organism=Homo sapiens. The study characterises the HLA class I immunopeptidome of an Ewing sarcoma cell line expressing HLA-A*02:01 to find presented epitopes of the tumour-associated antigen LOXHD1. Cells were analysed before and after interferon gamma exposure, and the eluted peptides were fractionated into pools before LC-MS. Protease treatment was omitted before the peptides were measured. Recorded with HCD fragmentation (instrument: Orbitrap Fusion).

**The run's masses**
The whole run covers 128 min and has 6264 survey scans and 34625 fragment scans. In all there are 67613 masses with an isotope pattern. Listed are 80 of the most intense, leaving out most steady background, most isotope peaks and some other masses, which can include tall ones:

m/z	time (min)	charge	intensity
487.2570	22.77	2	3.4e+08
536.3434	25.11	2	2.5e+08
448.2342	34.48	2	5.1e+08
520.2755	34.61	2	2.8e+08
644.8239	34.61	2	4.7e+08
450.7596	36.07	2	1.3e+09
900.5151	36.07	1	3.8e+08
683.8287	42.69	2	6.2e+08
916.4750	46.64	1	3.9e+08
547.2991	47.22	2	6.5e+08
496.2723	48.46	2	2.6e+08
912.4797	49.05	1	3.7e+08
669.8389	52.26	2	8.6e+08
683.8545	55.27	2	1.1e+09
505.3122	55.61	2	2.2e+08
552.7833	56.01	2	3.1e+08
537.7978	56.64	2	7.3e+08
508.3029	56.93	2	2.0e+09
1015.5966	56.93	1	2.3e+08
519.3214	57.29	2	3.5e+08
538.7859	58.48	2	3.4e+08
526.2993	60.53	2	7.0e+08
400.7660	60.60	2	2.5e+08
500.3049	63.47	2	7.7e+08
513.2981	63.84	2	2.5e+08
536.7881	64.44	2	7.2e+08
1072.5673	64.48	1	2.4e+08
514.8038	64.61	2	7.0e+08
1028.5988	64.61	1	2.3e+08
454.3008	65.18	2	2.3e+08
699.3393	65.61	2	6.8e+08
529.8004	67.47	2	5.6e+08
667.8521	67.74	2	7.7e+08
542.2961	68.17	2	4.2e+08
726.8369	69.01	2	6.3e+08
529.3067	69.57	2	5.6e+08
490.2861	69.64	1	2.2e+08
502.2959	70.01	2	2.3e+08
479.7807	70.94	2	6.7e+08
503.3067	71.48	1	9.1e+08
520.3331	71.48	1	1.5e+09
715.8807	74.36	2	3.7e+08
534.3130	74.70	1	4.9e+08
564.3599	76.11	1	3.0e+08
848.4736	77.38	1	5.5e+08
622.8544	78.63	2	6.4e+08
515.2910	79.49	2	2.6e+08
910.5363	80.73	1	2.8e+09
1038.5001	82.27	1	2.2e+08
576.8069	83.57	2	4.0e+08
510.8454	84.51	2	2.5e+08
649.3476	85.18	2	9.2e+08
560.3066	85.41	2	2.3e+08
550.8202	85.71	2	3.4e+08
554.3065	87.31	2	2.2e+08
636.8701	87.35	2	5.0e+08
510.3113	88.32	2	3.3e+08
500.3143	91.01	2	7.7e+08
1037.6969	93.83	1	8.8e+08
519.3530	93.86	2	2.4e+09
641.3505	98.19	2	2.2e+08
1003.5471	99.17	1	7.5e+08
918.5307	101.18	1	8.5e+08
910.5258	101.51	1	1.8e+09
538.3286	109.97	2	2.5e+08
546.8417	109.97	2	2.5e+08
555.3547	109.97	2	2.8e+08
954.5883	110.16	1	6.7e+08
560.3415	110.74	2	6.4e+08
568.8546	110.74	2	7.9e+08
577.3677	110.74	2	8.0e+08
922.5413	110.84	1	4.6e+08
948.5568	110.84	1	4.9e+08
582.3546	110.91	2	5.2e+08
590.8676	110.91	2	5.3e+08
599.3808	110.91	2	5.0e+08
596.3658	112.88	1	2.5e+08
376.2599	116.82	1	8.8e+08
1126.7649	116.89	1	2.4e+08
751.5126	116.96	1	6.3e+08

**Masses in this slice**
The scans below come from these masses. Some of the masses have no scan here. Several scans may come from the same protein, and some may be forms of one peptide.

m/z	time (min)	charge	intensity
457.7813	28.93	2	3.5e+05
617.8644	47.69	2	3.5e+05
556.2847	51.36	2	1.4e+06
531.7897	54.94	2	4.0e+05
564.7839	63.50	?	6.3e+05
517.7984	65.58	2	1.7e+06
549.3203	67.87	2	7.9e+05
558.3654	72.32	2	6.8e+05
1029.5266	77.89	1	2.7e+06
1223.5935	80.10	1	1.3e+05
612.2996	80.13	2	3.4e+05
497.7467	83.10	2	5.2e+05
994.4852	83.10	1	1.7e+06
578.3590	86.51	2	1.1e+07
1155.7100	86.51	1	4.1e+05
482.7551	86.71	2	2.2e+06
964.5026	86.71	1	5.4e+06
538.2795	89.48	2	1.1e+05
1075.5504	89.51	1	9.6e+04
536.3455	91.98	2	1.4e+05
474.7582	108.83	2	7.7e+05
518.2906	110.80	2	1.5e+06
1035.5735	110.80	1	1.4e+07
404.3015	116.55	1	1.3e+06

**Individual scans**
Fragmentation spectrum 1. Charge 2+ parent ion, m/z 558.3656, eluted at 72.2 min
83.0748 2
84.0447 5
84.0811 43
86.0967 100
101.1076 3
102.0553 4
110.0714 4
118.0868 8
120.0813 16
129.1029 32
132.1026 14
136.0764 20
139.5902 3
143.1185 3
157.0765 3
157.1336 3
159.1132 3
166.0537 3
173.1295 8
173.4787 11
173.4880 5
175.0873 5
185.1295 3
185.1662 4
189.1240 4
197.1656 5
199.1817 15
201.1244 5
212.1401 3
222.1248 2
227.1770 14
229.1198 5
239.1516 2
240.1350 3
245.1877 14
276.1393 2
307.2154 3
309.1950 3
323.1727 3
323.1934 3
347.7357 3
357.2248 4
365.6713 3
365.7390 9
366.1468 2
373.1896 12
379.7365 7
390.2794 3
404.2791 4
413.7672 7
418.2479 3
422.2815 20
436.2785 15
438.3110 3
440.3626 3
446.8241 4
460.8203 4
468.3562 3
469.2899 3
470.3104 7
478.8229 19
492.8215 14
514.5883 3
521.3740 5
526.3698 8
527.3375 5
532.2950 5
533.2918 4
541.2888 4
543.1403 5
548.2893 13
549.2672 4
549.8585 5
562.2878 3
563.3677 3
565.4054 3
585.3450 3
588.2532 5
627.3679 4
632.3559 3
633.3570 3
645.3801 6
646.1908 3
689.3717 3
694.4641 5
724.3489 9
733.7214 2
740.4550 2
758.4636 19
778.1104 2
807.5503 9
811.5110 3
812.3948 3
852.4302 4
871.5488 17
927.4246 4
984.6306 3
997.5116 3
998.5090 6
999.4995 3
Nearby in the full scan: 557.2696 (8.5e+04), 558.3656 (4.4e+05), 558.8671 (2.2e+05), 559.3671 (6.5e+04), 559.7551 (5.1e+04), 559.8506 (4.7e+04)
Interpretation: KQM(+15.99)KLLLLL (prob. 0.99)
Protein: N-acetyl-beta-glucosaminyl-glycoprotein 4-beta-N-acetylgalactosaminyltransferase 1 (B4GALNT4, Q76KP1)
Fragment matches: 132.10: y1; 245.19: y2; 532.30: b4; 645.38: b5; 323.19: b5(2+); 758.46: b6; 379.74: b6(2+); 871.55: b7; 436.28: b7(2+); 984.63: b8; 492.82: b8(2+); 227.18: y2-H2O; 239.15: b2-H2O; 240.14: b2-NH3; 627.37: b5-H2O; 694.46: b6-CH4SO; 740.46: b6-H2O; 807.55: b7-CH4SO; 101.11: a1; 526.37: parent-CH4SO(2+); 549.86: parent-NH3(2+); 468.36: internal-KLLL; 84.04: imm. Q-NH3; 84.08: imm. K-NH3; 86.10: imm. L/I

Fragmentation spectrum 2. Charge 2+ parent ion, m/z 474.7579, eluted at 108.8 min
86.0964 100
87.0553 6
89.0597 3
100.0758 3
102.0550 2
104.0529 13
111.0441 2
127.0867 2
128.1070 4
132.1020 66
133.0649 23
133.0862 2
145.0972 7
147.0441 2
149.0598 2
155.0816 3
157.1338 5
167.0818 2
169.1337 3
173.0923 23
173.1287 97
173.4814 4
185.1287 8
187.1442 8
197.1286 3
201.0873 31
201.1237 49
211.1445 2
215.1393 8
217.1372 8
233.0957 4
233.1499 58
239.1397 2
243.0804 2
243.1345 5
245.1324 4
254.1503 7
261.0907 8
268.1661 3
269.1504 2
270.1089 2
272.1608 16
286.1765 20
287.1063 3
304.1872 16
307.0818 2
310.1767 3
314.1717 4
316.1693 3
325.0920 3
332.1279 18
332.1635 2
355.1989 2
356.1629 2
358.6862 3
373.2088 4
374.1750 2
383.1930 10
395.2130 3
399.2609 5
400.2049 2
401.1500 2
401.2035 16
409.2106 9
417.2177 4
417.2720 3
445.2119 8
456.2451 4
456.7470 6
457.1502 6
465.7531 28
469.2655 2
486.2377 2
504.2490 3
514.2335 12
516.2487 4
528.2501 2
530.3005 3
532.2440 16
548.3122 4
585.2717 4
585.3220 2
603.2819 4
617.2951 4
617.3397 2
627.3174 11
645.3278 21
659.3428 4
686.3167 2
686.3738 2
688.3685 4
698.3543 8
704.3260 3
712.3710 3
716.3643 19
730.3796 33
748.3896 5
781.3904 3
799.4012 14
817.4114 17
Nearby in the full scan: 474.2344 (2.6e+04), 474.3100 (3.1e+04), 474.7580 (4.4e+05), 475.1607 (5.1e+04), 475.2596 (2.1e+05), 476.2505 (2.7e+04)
Interpretation: SLAEMIATL (prob. 0.99)
Protein: Kinase D-interacting substrate of 220 kDa (KIDINS220, Q9ULH0)
Fragment matches: 132.10: y1; 233.15: y2; 304.19: y3; 417.27: y4; 548.31: y5; 748.39: y7; 201.12: b2; 272.16: b3; 401.20: b4; 532.24: b5; 645.33: b6; 716.36: b7; 817.41: b8; 215.14: y2-H2O; 286.18: y3-H2O; 399.26: y4-H2O; 530.30: y5-H2O; 659.34: y6-H2O; 730.38: y7-H2O; 254.15: b3-H2O; 383.19: b4-H2O; 514.23: b5-H2O; 627.32: b6-H2O; 698.35: b7-H2O; 799.40: b8-H2O; 173.13: a2; 373.21: a4; 504.25: a5; 688.37: a7; 465.75: parent-H2O(2+); 145.10: internal-AT-CO; 155.08: internal-AT-H2O; 157.13: internal-LA-CO; 173.09: internal-AT; 185.13: internal-LA; 201.09: internal-AE; 217.14: internal-MI-CO; 233.10: internal-EM-CO; 243.08: internal-EM-H2O; 245.13: internal-MI; 261.09: internal-EM; 314.17: internal-LAE; 316.17: internal-MIA; 332.13: internal-AEM; 356.16: internal-EMI-H2O; 374.18: internal-EMI; 417.22: internal-MIAT; 445.21: internal-LAEM; 86.10: imm. L/I; 102.06: imm. E; 104.05: imm. M

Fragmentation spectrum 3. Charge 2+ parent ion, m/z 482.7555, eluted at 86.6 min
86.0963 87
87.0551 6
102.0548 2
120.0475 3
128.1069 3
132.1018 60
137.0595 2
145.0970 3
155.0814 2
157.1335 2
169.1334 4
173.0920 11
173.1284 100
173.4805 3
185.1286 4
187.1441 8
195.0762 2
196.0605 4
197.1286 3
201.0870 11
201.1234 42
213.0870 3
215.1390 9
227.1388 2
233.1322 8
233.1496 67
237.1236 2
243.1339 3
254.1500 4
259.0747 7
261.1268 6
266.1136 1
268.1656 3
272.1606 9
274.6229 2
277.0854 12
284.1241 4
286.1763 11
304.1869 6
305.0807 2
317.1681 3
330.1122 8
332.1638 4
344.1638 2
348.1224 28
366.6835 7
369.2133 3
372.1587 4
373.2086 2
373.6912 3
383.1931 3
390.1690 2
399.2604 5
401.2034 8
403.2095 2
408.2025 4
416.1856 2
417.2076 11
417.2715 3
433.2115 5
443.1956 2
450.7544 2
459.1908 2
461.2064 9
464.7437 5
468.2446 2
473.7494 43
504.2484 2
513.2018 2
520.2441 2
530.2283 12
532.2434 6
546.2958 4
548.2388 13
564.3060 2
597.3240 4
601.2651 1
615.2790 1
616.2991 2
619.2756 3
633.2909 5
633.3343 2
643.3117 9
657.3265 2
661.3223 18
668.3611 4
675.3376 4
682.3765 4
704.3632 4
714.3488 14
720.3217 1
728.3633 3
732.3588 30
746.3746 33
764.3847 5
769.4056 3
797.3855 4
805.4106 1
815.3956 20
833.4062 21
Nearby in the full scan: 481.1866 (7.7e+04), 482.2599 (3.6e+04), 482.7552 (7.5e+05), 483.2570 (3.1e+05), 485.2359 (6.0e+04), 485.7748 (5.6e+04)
Relative to scan 2, the neutral mass is about 16.00 Da heavier. Recurring here: scan 2's b2, b3, b4, y1, y2, y3 and y4. Shifted by that mass: scan 2's b5 to 548.24, b6 to 661.32, b7 to 732.36, b8 to 833.41, y5 to 564.31.
Interpretation: SLAEM(+15.99)IATL (prob. 0.99)
Protein: Kinase D-interacting substrate of 220 kDa (KIDINS220, Q9ULH0)
Fragment matches: 132.10: y1; 233.15: y2; 304.19: y3; 417.27: y4; 564.31: y5; 764.38: y7; 201.12: b2; 272.16: b3; 401.20: b4; 548.24: b5; 661.32: b6; 732.36: b7; 833.41: b8; 215.14: y2-H2O; 286.18: y3-H2O; 399.26: y4-H2O; 546.30: y5-H2O; 675.34: y6-H2O; 746.37: y7-H2O; 254.15: b3-H2O; 383.19: b4-H2O; 530.23: b5-H2O; 597.32: b6-CH4SO; 643.31: b6-H2O; 668.36: b7-CH4SO; 714.35: b7-H2O; 769.41: b8-CH4SO; 815.40: b8-H2O; 173.13: a2; 373.21: a4; 520.24: a5; 704.36: a7; 805.41: a8; 450.75: parent-CH4SO(2+); 473.75: parent-H2O(2+); 145.10: internal-AT-CO; 155.08: internal-AT-H2O; 157.13: internal-LA-CO; 173.09: internal-AT; 185.13: internal-LA; 201.09: internal-AE; 233.13: internal-M(+15.99)I-CO; 259.07: internal-EM(+15.99)-H2O; 261.13: internal-M(+15.99)I; 277.09: internal-EM(+15.99); 330.11: internal-AEM(+15.99)-H2O; 332.16: internal-M(+15.99)IA; 348.12: internal-AEM(+15.99); 372.16: internal-EM(+15.99)I-H2O; 390.17: internal-EM(+15.99)I; 433.21: internal-M(+15.99)IAT; 461.21: internal-LAEM(+15.99); 86.10: imm. L/I; 102.05: imm. E

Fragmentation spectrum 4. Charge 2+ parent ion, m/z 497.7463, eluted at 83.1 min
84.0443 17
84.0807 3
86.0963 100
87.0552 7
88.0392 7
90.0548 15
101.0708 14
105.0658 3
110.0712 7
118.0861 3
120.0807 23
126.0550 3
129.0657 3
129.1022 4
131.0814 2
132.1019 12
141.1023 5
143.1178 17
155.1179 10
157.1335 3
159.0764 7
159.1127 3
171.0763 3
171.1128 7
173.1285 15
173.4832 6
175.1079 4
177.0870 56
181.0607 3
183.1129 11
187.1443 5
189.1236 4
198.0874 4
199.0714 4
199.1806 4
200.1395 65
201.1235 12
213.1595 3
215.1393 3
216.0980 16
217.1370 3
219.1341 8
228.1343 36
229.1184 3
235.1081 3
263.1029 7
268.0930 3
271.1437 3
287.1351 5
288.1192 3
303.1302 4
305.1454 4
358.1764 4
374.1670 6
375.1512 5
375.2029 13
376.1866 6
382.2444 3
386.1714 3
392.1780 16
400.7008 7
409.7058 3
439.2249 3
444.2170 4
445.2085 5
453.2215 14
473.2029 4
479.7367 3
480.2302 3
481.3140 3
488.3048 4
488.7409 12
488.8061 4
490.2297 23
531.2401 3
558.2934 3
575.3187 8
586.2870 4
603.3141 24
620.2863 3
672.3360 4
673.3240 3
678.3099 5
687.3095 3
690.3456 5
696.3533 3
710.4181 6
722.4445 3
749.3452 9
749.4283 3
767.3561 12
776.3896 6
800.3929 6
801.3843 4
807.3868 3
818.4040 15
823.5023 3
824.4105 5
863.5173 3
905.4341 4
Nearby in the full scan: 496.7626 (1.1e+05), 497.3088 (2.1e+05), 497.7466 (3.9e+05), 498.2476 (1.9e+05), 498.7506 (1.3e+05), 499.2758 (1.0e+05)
Interpretation: NLFDISQSA (prob. 0.99)
Protein: Origin recognition complex subunit 4 (ORC4, O43929)
Fragment matches: 90.05: y1; 177.09: y2; 305.15: y3; 392.18: y4; 620.29: y6; 767.36: y7; 228.13: b2; 375.20: b3; 490.23: b4; 603.31: b5; 690.35: b6; 818.40: b7; 905.43: b8; 159.08: y2-H2O; 287.14: y3-H2O; 288.12: y3-NH3; 374.17: y4-H2O; 375.15: y4-NH3; 749.35: y7-H2O; 358.18: b3-NH3; 473.20: b4-NH3; 586.29: b5-NH3; 672.34: b6-H2O; 673.32: b6-NH3; 800.39: b7-H2O; 801.38: b7-NH3; 87.06: a1; 200.14: a2; 575.32: a5; 488.74: parent-H2O(2+); 173.13: internal-IS-CO; 183.11: internal-IS-H2O; 198.09: internal-SQ-H2O; 201.12: internal-IS; 216.10: internal-SQ; 229.12: internal-DI; 235.11: internal-FD-CO; 263.10: internal-FD; 303.13: internal-SQS; 376.19: internal-LFD; 84.04: imm. Q-NH3; 86.10: imm. L/I; 88.04: imm. D; 101.07: imm. Q; 120.08: imm. F

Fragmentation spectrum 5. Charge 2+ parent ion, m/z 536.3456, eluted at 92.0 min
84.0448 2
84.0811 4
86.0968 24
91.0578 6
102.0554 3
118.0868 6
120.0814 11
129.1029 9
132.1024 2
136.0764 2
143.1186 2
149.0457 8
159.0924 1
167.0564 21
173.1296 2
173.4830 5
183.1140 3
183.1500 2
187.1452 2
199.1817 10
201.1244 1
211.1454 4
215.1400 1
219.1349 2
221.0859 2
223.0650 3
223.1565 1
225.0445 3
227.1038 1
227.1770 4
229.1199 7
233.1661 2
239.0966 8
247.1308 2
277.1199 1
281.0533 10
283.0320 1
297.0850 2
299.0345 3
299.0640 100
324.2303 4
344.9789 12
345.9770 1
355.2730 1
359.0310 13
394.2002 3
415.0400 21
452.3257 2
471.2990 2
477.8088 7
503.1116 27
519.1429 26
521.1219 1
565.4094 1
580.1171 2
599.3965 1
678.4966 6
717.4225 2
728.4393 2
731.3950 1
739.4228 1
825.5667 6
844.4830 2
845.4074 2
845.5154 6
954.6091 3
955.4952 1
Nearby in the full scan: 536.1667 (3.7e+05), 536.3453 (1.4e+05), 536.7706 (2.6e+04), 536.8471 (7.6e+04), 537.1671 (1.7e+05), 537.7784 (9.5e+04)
Interpretation: LLKPLLFEV (prob. 0.98)
Protein: Protein TANC1 (TANC1, Q9C0D5)
Fragment matches: 118.09: y1; 247.13: y2; 394.20: y3; 717.42: y6; 845.52: y7; 227.18: b2; 355.27: b3; 452.33: b4; 565.41: b5; 678.50: b6; 825.57: b7; 954.61: b8; 477.81: b8(2+); 229.12: y2-H2O; 199.18: a2; 324.23: internal-PLL; 471.30: internal-PLLF; 84.04: imm. E-H2O; 84.08: imm. K-NH3; 86.10: imm. L/I; 102.06: imm. E; 120.08: imm. F

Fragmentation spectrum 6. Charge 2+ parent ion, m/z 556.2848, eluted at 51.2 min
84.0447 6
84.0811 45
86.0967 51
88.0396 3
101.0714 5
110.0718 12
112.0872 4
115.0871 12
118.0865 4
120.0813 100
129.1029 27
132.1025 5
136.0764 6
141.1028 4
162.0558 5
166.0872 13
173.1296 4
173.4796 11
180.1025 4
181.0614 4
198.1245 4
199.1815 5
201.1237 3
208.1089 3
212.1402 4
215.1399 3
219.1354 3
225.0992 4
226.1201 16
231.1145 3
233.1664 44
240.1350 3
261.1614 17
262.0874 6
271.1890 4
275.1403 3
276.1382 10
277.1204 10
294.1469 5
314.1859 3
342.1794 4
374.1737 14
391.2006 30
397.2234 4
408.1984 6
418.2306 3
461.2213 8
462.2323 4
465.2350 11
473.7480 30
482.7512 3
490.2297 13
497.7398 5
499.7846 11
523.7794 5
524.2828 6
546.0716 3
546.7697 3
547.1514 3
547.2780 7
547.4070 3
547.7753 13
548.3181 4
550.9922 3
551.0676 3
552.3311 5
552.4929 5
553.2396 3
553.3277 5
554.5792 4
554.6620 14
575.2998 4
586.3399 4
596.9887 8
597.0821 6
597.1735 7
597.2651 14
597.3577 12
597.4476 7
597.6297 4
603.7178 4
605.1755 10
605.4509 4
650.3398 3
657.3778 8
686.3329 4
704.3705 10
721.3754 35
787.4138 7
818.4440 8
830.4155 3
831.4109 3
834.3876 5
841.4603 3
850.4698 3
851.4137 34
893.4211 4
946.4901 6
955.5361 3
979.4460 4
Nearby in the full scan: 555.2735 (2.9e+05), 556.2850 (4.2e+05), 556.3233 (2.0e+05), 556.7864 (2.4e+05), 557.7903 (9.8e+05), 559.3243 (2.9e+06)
Interpretation: FLM(+15.99)KNAPQF (prob. 0.99)
Protein: Squalene monooxygenase (SQLE, Q14534)
Fragment matches: 166.09: y1; 294.15: y2; 391.20: y3; 851.41: y7; 482.75: y8(2+); 261.16: b2; 408.20: b3; 650.34: b5; 721.38: b6; 946.49: b8; 473.75: b8(2+); 276.14: y2-H2O; 277.12: y2-NH3; 374.17: y3-NH3; 787.41: y7-CH4SO; 834.39: y7-NH3; 586.34: b5-CH4SO; 657.38: b6-CH4SO; 465.24: b8-NH3(2+); 233.17: a2; 547.28: parent-H2O(2+); 547.78: parent-NH3(2+); 198.12: internal-PQ-CO; 226.12: internal-PQ; 314.19: internal-KNA; 461.22: internal-M(+15.99)KNA; 84.04: imm. Q-NH3; 84.08: imm. K-NH3; 86.10: imm. L/I; 101.07: imm. Q; 120.08: imm. F

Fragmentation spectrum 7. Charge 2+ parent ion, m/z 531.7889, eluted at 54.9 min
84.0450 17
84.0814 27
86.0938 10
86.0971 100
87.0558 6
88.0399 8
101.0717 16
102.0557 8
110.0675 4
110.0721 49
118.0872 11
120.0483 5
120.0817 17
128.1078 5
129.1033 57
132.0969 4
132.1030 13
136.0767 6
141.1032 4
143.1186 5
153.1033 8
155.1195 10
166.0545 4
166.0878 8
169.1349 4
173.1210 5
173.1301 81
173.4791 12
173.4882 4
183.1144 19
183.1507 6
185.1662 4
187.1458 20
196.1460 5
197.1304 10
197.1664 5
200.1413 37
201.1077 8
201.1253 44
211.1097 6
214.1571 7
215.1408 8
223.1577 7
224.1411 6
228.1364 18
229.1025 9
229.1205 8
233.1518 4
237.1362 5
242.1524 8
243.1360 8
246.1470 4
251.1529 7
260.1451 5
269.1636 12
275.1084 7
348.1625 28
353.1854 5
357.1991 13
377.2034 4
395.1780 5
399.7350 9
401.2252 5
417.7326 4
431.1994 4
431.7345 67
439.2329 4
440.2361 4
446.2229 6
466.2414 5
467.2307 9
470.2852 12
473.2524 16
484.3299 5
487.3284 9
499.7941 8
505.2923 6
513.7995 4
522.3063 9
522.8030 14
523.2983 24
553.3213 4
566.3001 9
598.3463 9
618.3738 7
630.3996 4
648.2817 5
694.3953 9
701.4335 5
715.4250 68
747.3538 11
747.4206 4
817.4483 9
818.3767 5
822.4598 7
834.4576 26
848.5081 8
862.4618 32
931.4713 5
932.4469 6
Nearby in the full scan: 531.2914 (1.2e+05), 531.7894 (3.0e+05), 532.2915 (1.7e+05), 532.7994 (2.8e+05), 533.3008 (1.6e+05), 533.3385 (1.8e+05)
Interpretation: TVM(+15.99)PMKIQV (prob. 0.99)
Protein: Bridge-like lipid transfer protein family member 3B (BLTP3B, A0JNW5)
Fragment matches: 118.09: y1; 246.15: y2; 487.33: y4; 618.37: y5; 715.43: y6; 862.46: y7; 431.73: y7(2+); 201.13: b2; 348.16: b3; 473.25: b8(2+); 228.14: y2-H2O; 229.12: y2-NH3; 399.74: y7-CH4SO(2+); 183.11: b2-H2O; 173.13: a2; 499.79: parent-CH4SO(2+); 357.20: internal-PMK; 470.29: internal-PMKI; 598.35: internal-PMKIQ; 84.05: imm. Q-NH3; 84.08: imm. K-NH3; 86.10: imm. L/I; 101.07: imm. Q

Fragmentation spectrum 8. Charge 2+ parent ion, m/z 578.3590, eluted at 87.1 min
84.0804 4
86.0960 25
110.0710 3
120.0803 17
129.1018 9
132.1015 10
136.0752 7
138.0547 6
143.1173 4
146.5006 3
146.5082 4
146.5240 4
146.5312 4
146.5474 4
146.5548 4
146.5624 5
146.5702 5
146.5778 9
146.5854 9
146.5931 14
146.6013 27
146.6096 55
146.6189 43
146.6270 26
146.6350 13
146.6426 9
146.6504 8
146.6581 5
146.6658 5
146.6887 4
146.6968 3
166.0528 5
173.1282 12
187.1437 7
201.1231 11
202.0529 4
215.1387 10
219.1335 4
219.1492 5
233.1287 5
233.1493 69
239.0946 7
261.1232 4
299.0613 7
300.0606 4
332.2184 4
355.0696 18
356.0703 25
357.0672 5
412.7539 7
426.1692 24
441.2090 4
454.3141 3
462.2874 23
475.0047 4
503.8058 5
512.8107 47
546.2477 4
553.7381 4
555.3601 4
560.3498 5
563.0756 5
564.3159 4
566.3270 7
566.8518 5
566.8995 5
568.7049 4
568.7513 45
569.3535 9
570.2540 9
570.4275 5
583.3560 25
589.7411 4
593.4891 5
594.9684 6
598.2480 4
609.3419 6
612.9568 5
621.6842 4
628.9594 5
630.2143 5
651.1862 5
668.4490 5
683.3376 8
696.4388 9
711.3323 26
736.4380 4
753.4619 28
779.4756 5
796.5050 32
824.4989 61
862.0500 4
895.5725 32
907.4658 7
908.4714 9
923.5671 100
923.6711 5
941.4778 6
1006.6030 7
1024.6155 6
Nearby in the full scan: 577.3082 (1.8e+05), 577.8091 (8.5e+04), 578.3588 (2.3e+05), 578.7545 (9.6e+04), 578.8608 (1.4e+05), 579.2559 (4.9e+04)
Interpretation: RLLAEIGAVTL (prob. 0.99)
Protein: tRNA-splicing endonuclease subunit Sen34 (TSEN34, Q9BSV6)
Fragment matches: 132.10: y1; 233.15: y2; 332.22: y3; 454.31: b4; 583.36: b5; 696.44: b6; 753.46: b7; 824.50: b8; 412.75: b8(2+); 923.57: b9; 462.29: b9(2+); 1024.62: b10; 512.81: b10(2+); 215.14: y2-H2O; 566.33: b5-NH3; 736.44: b7-NH3; 1006.60: b10-H2O; 503.81: b10-H2O(2+); 555.36: a5; 668.45: a6; 796.51: a8; 895.57: a9; 569.35: parent-H2O(2+); 86.10: imm. L/I

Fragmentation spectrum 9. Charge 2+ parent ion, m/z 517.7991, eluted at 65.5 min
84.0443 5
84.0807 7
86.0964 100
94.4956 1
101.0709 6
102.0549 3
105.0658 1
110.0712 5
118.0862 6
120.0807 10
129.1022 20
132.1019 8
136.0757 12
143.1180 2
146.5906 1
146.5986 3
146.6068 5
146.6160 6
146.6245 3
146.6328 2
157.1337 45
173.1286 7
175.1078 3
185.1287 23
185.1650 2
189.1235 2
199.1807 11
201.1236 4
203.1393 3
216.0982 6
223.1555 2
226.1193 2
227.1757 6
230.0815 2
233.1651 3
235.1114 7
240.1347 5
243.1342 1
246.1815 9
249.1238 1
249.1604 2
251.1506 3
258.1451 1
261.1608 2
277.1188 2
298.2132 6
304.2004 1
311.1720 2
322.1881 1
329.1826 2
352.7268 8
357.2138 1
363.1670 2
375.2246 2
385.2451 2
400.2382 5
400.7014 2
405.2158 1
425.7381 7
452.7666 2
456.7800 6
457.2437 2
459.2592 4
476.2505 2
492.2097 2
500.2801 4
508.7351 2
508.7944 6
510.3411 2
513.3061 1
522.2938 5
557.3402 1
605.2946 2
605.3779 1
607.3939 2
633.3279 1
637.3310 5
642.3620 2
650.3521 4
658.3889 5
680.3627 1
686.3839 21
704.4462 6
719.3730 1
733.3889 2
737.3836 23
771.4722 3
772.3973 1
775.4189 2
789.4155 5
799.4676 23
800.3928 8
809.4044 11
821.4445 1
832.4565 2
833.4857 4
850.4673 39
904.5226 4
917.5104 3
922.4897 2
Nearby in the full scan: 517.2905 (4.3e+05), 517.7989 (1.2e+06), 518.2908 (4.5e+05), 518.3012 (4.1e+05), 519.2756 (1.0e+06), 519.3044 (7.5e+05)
Interpretation: AILSQFEKV (prob. 0.99)
Protein: Protein LZIC (LZIC, Q8WZA0)
Fragment matches: 118.09: y1; 246.18: y2; 375.22: y3; 522.29: y4; 650.35: y5; 737.38: y6; 850.47: y7; 425.74: y7(2+); 185.13: b2; 298.21: b3; 385.25: b4; 513.31: b5; 789.42: b7; 917.51: b8; 459.26: b8(2+); 357.21: y3-H2O; 633.33: y5-NH3; 719.37: y6-H2O; 832.46: y7-H2O; 642.36: b6-H2O; 157.13: a2; 508.79: parent-H2O(2+); 173.13: internal-LS-CO; 199.18: internal-IL-CO; 201.12: internal-LS; 216.10: internal-SQ; 227.18: internal-IL; 240.13: internal-EK-H2O; 249.12: internal-FE-CO; 258.15: internal-EK; 277.12: internal-FE; 311.17: internal-LSQ-H2O; 329.18: internal-LSQ; 363.17: internal-SQF; 405.22: internal-FEK; 476.25: internal-LSQF; 492.21: internal-SQFE; 84.04: imm. E-H2O; 84.08: imm. K-NH3; 86.10: imm. L/I; 101.07: imm. Q; 102.05: imm. E; 120.08: imm. F

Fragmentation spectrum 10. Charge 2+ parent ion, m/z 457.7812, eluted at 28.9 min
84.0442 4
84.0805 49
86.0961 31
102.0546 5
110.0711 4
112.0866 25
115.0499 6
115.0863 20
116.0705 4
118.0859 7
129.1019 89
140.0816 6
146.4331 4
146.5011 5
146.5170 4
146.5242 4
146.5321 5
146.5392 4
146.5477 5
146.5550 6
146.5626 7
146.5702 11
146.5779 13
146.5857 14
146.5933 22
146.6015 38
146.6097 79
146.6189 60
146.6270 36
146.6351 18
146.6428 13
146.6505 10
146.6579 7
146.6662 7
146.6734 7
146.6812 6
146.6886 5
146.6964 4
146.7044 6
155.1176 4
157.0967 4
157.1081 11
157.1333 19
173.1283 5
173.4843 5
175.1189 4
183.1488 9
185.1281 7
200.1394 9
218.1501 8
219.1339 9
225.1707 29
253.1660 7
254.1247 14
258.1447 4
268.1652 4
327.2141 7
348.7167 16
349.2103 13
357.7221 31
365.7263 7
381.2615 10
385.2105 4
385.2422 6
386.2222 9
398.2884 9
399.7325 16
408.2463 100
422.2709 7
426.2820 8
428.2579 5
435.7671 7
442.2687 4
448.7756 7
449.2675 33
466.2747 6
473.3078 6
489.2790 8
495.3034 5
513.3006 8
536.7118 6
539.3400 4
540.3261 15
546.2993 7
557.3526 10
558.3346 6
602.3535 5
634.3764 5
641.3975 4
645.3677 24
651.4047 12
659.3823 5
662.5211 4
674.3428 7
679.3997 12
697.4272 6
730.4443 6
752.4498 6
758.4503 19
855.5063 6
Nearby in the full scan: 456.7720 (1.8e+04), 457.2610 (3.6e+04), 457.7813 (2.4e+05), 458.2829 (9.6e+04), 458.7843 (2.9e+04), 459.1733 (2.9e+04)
Interpretation: RLGVGGRTV (prob. 0.99)
Protein: tRNA-splicing endonuclease subunit Sen34 (TSEN34, Q9BSV6)
Fragment matches: 118.09: y1; 219.13: y2; 489.28: y5; 645.37: y7; 758.45: y8; 327.21: b3; 426.28: b4; 540.33: b6; 348.72: b7(2+); 253.17: b2-NH3; 466.27: b5-NH3; 679.40: b7-NH3; 398.29: a4; 448.78: parent-H2O(2+); 449.27: parent-NH3(2+); 86.10: imm. L/I; 112.09: imm. R-NH3

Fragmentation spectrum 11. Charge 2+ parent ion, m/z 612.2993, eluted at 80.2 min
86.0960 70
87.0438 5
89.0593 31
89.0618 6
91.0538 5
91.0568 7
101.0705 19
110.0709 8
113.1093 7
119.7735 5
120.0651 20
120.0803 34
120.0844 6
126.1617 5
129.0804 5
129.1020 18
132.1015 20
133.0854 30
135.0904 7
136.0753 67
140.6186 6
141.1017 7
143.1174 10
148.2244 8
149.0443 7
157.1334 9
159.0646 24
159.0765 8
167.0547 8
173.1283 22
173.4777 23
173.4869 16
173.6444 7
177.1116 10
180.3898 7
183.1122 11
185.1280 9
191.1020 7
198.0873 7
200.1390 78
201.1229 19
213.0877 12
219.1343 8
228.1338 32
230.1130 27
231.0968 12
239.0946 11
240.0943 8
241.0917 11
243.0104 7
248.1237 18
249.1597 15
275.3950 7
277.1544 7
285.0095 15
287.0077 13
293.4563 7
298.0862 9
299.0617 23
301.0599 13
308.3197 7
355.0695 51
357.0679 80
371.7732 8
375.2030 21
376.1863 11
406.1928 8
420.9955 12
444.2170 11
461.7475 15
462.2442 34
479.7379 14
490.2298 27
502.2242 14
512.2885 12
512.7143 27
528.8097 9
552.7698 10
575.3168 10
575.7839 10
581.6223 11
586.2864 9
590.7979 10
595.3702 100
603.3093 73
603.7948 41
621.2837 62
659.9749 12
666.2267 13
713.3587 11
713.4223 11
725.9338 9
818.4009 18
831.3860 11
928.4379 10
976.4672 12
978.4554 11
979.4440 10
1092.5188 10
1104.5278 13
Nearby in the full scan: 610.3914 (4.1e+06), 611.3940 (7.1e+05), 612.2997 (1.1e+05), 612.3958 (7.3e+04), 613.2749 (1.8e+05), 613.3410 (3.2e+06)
Compared with scan 4, the neutral mass is about 229.11 Da heavier. The peaks in common include that scan's b2, b3, b4, b5 and b7. Shifted by that mass: that scan's y2 to 406.19 (y4 here), y4 to 621.28 (y6 here).
Interpretation: NLFDISQSAQT (prob. 0.99)
Protein: Origin recognition complex subunit 4 (ORC4, O43929)
Fragment matches: 120.07: y1; 248.12: y2; 406.19: y4; 621.28: y6; 228.13: b2; 375.20: b3; 490.23: b4; 603.31: b5; 818.40: b7; 976.47: b9; 1104.53: b10; 230.11: y2-H2O; 231.10: y2-NH3; 831.39: y8-H2O; 978.46: y9-H2O; 979.44: y9-NH3; 1092.52: y10-NH3; 586.29: b5-NH3; 200.14: a2; 575.32: a5; 376.19: internal-LFD; 86.10: imm. L/I; 101.07: imm. Q; 120.08: imm. F

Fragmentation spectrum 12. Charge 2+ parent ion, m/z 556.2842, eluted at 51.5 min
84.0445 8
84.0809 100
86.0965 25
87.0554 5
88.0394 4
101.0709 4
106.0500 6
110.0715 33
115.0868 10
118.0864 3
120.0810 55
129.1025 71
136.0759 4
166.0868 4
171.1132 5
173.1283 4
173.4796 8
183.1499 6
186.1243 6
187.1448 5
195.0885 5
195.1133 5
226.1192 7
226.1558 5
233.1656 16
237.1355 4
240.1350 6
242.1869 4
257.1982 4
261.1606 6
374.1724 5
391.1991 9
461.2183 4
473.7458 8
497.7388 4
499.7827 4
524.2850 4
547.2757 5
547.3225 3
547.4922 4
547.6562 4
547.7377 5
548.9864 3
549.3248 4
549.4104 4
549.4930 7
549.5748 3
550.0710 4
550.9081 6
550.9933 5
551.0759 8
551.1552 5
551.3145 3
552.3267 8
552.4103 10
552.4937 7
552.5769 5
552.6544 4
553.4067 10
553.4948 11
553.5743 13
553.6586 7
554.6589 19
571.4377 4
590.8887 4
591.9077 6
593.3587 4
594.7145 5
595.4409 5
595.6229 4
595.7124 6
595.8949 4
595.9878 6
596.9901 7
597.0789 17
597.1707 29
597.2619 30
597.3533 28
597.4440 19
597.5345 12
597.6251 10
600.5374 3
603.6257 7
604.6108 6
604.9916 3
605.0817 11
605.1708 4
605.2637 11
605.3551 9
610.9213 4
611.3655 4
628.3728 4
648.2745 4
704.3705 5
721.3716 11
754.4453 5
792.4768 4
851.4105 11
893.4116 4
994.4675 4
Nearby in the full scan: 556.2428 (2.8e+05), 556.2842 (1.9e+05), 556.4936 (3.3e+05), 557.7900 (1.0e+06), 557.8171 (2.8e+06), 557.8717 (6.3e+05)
Same precursor as scan 6 and at about the same time. Shared peaks include scan 6's b2, b6, b8(2+), y1, y3 and y7.
Interpretation: FLM(+15.99)KNAPQF (prob. 0.85)
Protein: Squalene monooxygenase (SQLE, Q14534)
Fragment matches: 166.09: y1; 391.20: y3; 704.37: y6; 851.41: y7; 261.16: b2; 721.37: b6; 473.75: b8(2+); 374.17: y3-NH3; 233.17: a2; 524.29: parent-CH4SO(2+); 547.28: parent-H2O(2+); 84.04: imm. Q-NH3; 84.08: imm. K-NH3; 86.10: imm. L/I; 87.06: imm. N; 101.07: imm. Q; 120.08: imm. F

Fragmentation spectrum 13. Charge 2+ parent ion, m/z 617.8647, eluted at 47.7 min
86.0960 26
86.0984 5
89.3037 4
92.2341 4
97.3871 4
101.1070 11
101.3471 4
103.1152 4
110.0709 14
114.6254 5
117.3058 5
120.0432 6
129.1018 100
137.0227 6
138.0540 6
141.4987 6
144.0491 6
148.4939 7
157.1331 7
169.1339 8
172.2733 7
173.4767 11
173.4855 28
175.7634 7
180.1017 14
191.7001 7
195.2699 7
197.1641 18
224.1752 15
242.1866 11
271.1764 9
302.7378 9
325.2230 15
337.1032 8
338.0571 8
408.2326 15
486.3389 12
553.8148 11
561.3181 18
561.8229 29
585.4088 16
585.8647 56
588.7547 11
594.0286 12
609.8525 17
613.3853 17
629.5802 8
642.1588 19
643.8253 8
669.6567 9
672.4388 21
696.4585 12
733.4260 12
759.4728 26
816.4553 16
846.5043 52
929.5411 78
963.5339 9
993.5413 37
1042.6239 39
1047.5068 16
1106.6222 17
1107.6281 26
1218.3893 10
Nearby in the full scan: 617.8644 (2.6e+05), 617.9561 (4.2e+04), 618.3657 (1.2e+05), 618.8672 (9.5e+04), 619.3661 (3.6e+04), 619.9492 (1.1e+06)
Interpretation: KLM(+15.99)SSSVVVRL (prob. 0.99)
Protein: Bridge-like lipid transfer protein family member 3B (BLTP3B, A0JNW5)
Fragment matches: 486.34: y4; 585.41: y5; 672.44: y6; 759.47: y7; 846.50: y8; 993.54: y9; 1106.62: y10; 553.81: y10(2+); 242.19: b2; 271.18: y2-NH3; 929.54: y9-CH4SO; 1042.62: y10-CH4SO; 224.18: b2-H2O; 325.22: b3-CH4SO; 101.11: a1; 585.86: parent-CH4SO(2+); 86.10: imm. L/I

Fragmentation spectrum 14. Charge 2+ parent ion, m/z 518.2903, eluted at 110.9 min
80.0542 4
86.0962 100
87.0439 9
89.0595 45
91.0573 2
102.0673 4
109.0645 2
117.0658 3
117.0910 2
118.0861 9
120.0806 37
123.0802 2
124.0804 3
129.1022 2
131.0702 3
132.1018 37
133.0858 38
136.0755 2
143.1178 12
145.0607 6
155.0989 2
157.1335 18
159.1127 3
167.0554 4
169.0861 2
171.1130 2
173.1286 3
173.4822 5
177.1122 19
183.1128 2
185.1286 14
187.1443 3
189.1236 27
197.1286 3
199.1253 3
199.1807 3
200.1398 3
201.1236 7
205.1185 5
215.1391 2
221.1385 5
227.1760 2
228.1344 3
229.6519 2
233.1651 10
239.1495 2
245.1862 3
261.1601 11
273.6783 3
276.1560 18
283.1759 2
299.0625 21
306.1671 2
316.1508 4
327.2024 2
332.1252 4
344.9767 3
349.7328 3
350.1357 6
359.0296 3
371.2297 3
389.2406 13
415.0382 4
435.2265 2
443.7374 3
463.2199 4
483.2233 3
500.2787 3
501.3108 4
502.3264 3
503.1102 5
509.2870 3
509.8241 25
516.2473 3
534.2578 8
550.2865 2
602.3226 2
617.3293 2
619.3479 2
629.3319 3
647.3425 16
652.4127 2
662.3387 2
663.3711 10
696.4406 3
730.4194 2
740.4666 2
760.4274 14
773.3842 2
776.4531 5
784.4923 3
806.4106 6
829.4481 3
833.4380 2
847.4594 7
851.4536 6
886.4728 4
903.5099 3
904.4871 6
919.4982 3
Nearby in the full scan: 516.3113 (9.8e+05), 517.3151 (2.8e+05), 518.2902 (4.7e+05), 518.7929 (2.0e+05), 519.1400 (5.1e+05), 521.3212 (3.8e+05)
Interpretation: ALFSDILSGL (prob. 0.99)
Protein: Squalene monooxygenase (SQLE, Q14534)
Fragment matches: 132.10: y1; 189.12: y2; 276.16: y3; 389.24: y4; 502.33: y5; 851.45: y8; 185.13: b2; 534.26: b5; 647.34: b6; 760.43: b7; 847.46: b8; 904.49: b9; 171.11: y2-H2O; 371.23: y4-H2O; 833.44: y8-H2O; 516.25: b5-H2O; 629.33: b6-H2O; 829.45: b8-H2O; 886.47: b9-H2O; 157.13: a2; 619.35: a6; 509.29: parent-H2O(2+); 117.07: internal-SG-CO; 145.06: internal-SG; 173.13: internal-LS-CO; 183.11: internal-LS-H2O; 199.18: internal-IL-CO; 201.12: internal-LS; 227.18: internal-IL; 233.17: internal-LF-CO; 261.16: internal-LF; 316.15: internal-SDI; 332.13: internal-FSD-H2O; 350.14: internal-FSD; 463.22: internal-LFSD; 86.10: imm. L/I; 120.08: imm. F

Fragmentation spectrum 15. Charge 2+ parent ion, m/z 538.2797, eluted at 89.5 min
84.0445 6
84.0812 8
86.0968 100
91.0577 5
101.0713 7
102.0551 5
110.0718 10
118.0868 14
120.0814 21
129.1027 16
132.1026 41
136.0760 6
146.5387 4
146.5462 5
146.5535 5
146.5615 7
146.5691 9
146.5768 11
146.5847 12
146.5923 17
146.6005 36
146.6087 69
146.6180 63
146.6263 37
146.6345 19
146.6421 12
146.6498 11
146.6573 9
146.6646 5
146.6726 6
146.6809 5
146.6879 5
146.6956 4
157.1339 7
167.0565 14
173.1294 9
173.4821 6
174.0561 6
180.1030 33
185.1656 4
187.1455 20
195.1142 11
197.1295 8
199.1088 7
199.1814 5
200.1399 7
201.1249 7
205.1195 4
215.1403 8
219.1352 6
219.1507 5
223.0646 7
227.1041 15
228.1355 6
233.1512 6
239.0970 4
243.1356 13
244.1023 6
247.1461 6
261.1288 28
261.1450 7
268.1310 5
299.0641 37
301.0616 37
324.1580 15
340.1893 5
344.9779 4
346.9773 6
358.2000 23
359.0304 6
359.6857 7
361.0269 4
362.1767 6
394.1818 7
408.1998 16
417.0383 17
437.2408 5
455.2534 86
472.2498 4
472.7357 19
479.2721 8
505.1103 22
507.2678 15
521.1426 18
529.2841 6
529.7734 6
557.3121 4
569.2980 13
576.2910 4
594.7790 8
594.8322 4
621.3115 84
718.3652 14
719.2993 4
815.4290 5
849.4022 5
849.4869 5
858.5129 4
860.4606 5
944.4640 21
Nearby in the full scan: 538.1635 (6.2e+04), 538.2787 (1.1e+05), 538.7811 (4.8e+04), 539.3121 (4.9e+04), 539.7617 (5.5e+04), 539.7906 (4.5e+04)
Interpretation: LM(+15.99)FVNPPEL (prob. 0.99)
Protein: Kinase D-interacting substrate of 220 kDa (KIDINS220, Q9ULH0)
Fragment matches: 132.10: y1; 261.15: y2; 358.20: y3; 455.25: y4; 569.30: y5; 815.43: y7; 261.13: b2; 408.20: b3; 507.27: b4; 621.31: b5; 718.37: b6; 944.46: b8; 243.14: y2-H2O; 340.19: y3-H2O; 437.24: y4-H2O; 197.13: b2-CH4SO; 557.31: b5-CH4SO; 479.27: a4; 529.77: parent-NH3(2+); 324.16: internal-PPE; 394.18: internal-M(+15.99)FV; 84.04: imm. E-H2O; 86.10: imm. L/I; 102.06: imm. E; 120.08: imm. F

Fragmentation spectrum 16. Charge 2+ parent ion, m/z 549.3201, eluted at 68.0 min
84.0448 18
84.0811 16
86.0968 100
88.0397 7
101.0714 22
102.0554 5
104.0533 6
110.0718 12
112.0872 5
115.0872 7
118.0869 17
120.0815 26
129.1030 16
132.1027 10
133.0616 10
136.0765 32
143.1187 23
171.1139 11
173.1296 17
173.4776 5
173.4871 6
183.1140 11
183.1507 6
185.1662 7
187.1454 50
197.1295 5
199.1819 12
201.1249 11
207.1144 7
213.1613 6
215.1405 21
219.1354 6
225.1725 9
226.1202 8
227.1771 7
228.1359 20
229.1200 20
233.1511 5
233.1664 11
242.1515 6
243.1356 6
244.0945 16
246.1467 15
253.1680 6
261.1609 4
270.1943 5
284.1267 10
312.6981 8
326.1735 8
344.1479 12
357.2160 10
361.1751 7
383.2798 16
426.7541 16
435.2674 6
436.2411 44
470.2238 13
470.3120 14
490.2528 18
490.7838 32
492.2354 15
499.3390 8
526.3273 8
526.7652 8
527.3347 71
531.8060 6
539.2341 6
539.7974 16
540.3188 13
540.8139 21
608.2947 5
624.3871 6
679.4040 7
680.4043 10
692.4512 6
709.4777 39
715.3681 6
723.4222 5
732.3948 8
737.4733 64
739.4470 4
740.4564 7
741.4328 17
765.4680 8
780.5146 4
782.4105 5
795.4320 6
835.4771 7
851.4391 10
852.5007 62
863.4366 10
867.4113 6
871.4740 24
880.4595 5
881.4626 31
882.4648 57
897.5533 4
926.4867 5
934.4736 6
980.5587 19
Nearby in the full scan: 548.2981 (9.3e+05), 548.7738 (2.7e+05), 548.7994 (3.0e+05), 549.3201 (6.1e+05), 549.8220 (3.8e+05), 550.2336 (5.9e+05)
Interpretation: RLLSGPLDQV (prob. 0.99)
Protein: Tyrosine-protein phosphatase non-receptor type 23 (PTPN23, Q9H3S7)
Fragment matches: 118.09: y1; 246.15: y2; 361.18: y3; 715.37: y7; 270.19: b2; 383.28: b3; 470.31: b4; 527.33: b5; 624.39: b6; 312.70: b6(2+); 737.47: b7; 852.50: b8; 426.75: b8(2+); 980.56: b9; 490.78: b9(2+); 228.14: y2-H2O; 229.12: y2-NH3; 344.15: y3-NH3; 253.17: b2-NH3; 835.48: b8-NH3; 499.34: a5; 709.48: a7; 540.32: parent-H2O(2+); 540.81: parent-NH3(2+); 326.17: internal-PLD; 84.04: imm. Q-NH3; 86.10: imm. L/I; 88.04: imm. D; 101.07: imm. Q; 112.09: imm. R-NH3

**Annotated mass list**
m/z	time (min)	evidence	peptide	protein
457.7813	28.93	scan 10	RLGVGGRTV	TSEN34
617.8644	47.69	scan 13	KLM(+15.99)SSSVVVRL	BLTP3B
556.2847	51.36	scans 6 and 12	FLM(+15.99)KNAPQF	SQLE
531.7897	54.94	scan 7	TVM(+15.99)PMKIQV	BLTP3B
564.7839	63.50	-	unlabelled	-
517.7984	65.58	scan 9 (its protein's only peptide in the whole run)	AILSQFEKV	LZIC (rests on one peptide)
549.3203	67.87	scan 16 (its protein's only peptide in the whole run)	RLLSGPLDQV	PTPN23 (rests on one peptide)
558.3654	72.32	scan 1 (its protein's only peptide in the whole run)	KQM(+15.99)KLLLLL	B4GALNT4 (rests on one peptide)
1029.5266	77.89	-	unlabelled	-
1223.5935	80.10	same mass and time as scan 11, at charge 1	NLFDISQSAQT	ORC4
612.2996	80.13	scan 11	NLFDISQSAQT	ORC4
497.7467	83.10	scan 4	NLFDISQSA	ORC4
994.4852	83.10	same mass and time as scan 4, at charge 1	NLFDISQSA	ORC4
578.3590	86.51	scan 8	RLLAEIGAVTL	TSEN34
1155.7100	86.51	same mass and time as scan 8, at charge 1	RLLAEIGAVTL	TSEN34
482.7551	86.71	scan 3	SLAEM(+15.99)IATL	KIDINS220
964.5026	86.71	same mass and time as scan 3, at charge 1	SLAEM(+15.99)IATL	KIDINS220
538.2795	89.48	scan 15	LM(+15.99)FVNPPEL	KIDINS220
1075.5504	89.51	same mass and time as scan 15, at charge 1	LM(+15.99)FVNPPEL	KIDINS220
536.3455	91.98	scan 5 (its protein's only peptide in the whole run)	LLKPLLFEV	TANC1 (rests on one peptide)
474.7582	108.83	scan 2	SLAEMIATL	KIDINS220
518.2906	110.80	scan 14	ALFSDILSGL	SQLE
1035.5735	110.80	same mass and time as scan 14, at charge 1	ALFSDILSGL	SQLE
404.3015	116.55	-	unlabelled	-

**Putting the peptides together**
- Scans 2, 3 and 15: 2 peptides of Kinase D-interacting substrate of 220 kDa (KIDINS220, Q9ULH0). These scans cover residues 577-585 and 613-621 of its 1771 residues.
- Scans 4 and 11: 2 peptides of Origin recognition complex subunit 4 (ORC4, O43929). These scans cover residues 175-185 of its 436 residues.
- Scans 6, 12 and 14: 2 peptides of Squalene monooxygenase (SQLE, Q14534). These scans cover residues 64-73 and 309-317 of its 574 residues.
- Scans 7 and 13: 2 peptides of Bridge-like lipid transfer protein family member 3B (BLTP3B, A0JNW5). These scans cover residues 452-462 and 1308-1316 of its 1464 residues.
- Scans 8 and 10: 2 peptides of tRNA-splicing endonuclease subunit Sen34 (TSEN34, Q9BSV6). These scans cover residues 25-33 and 58-68 of its 310 residues.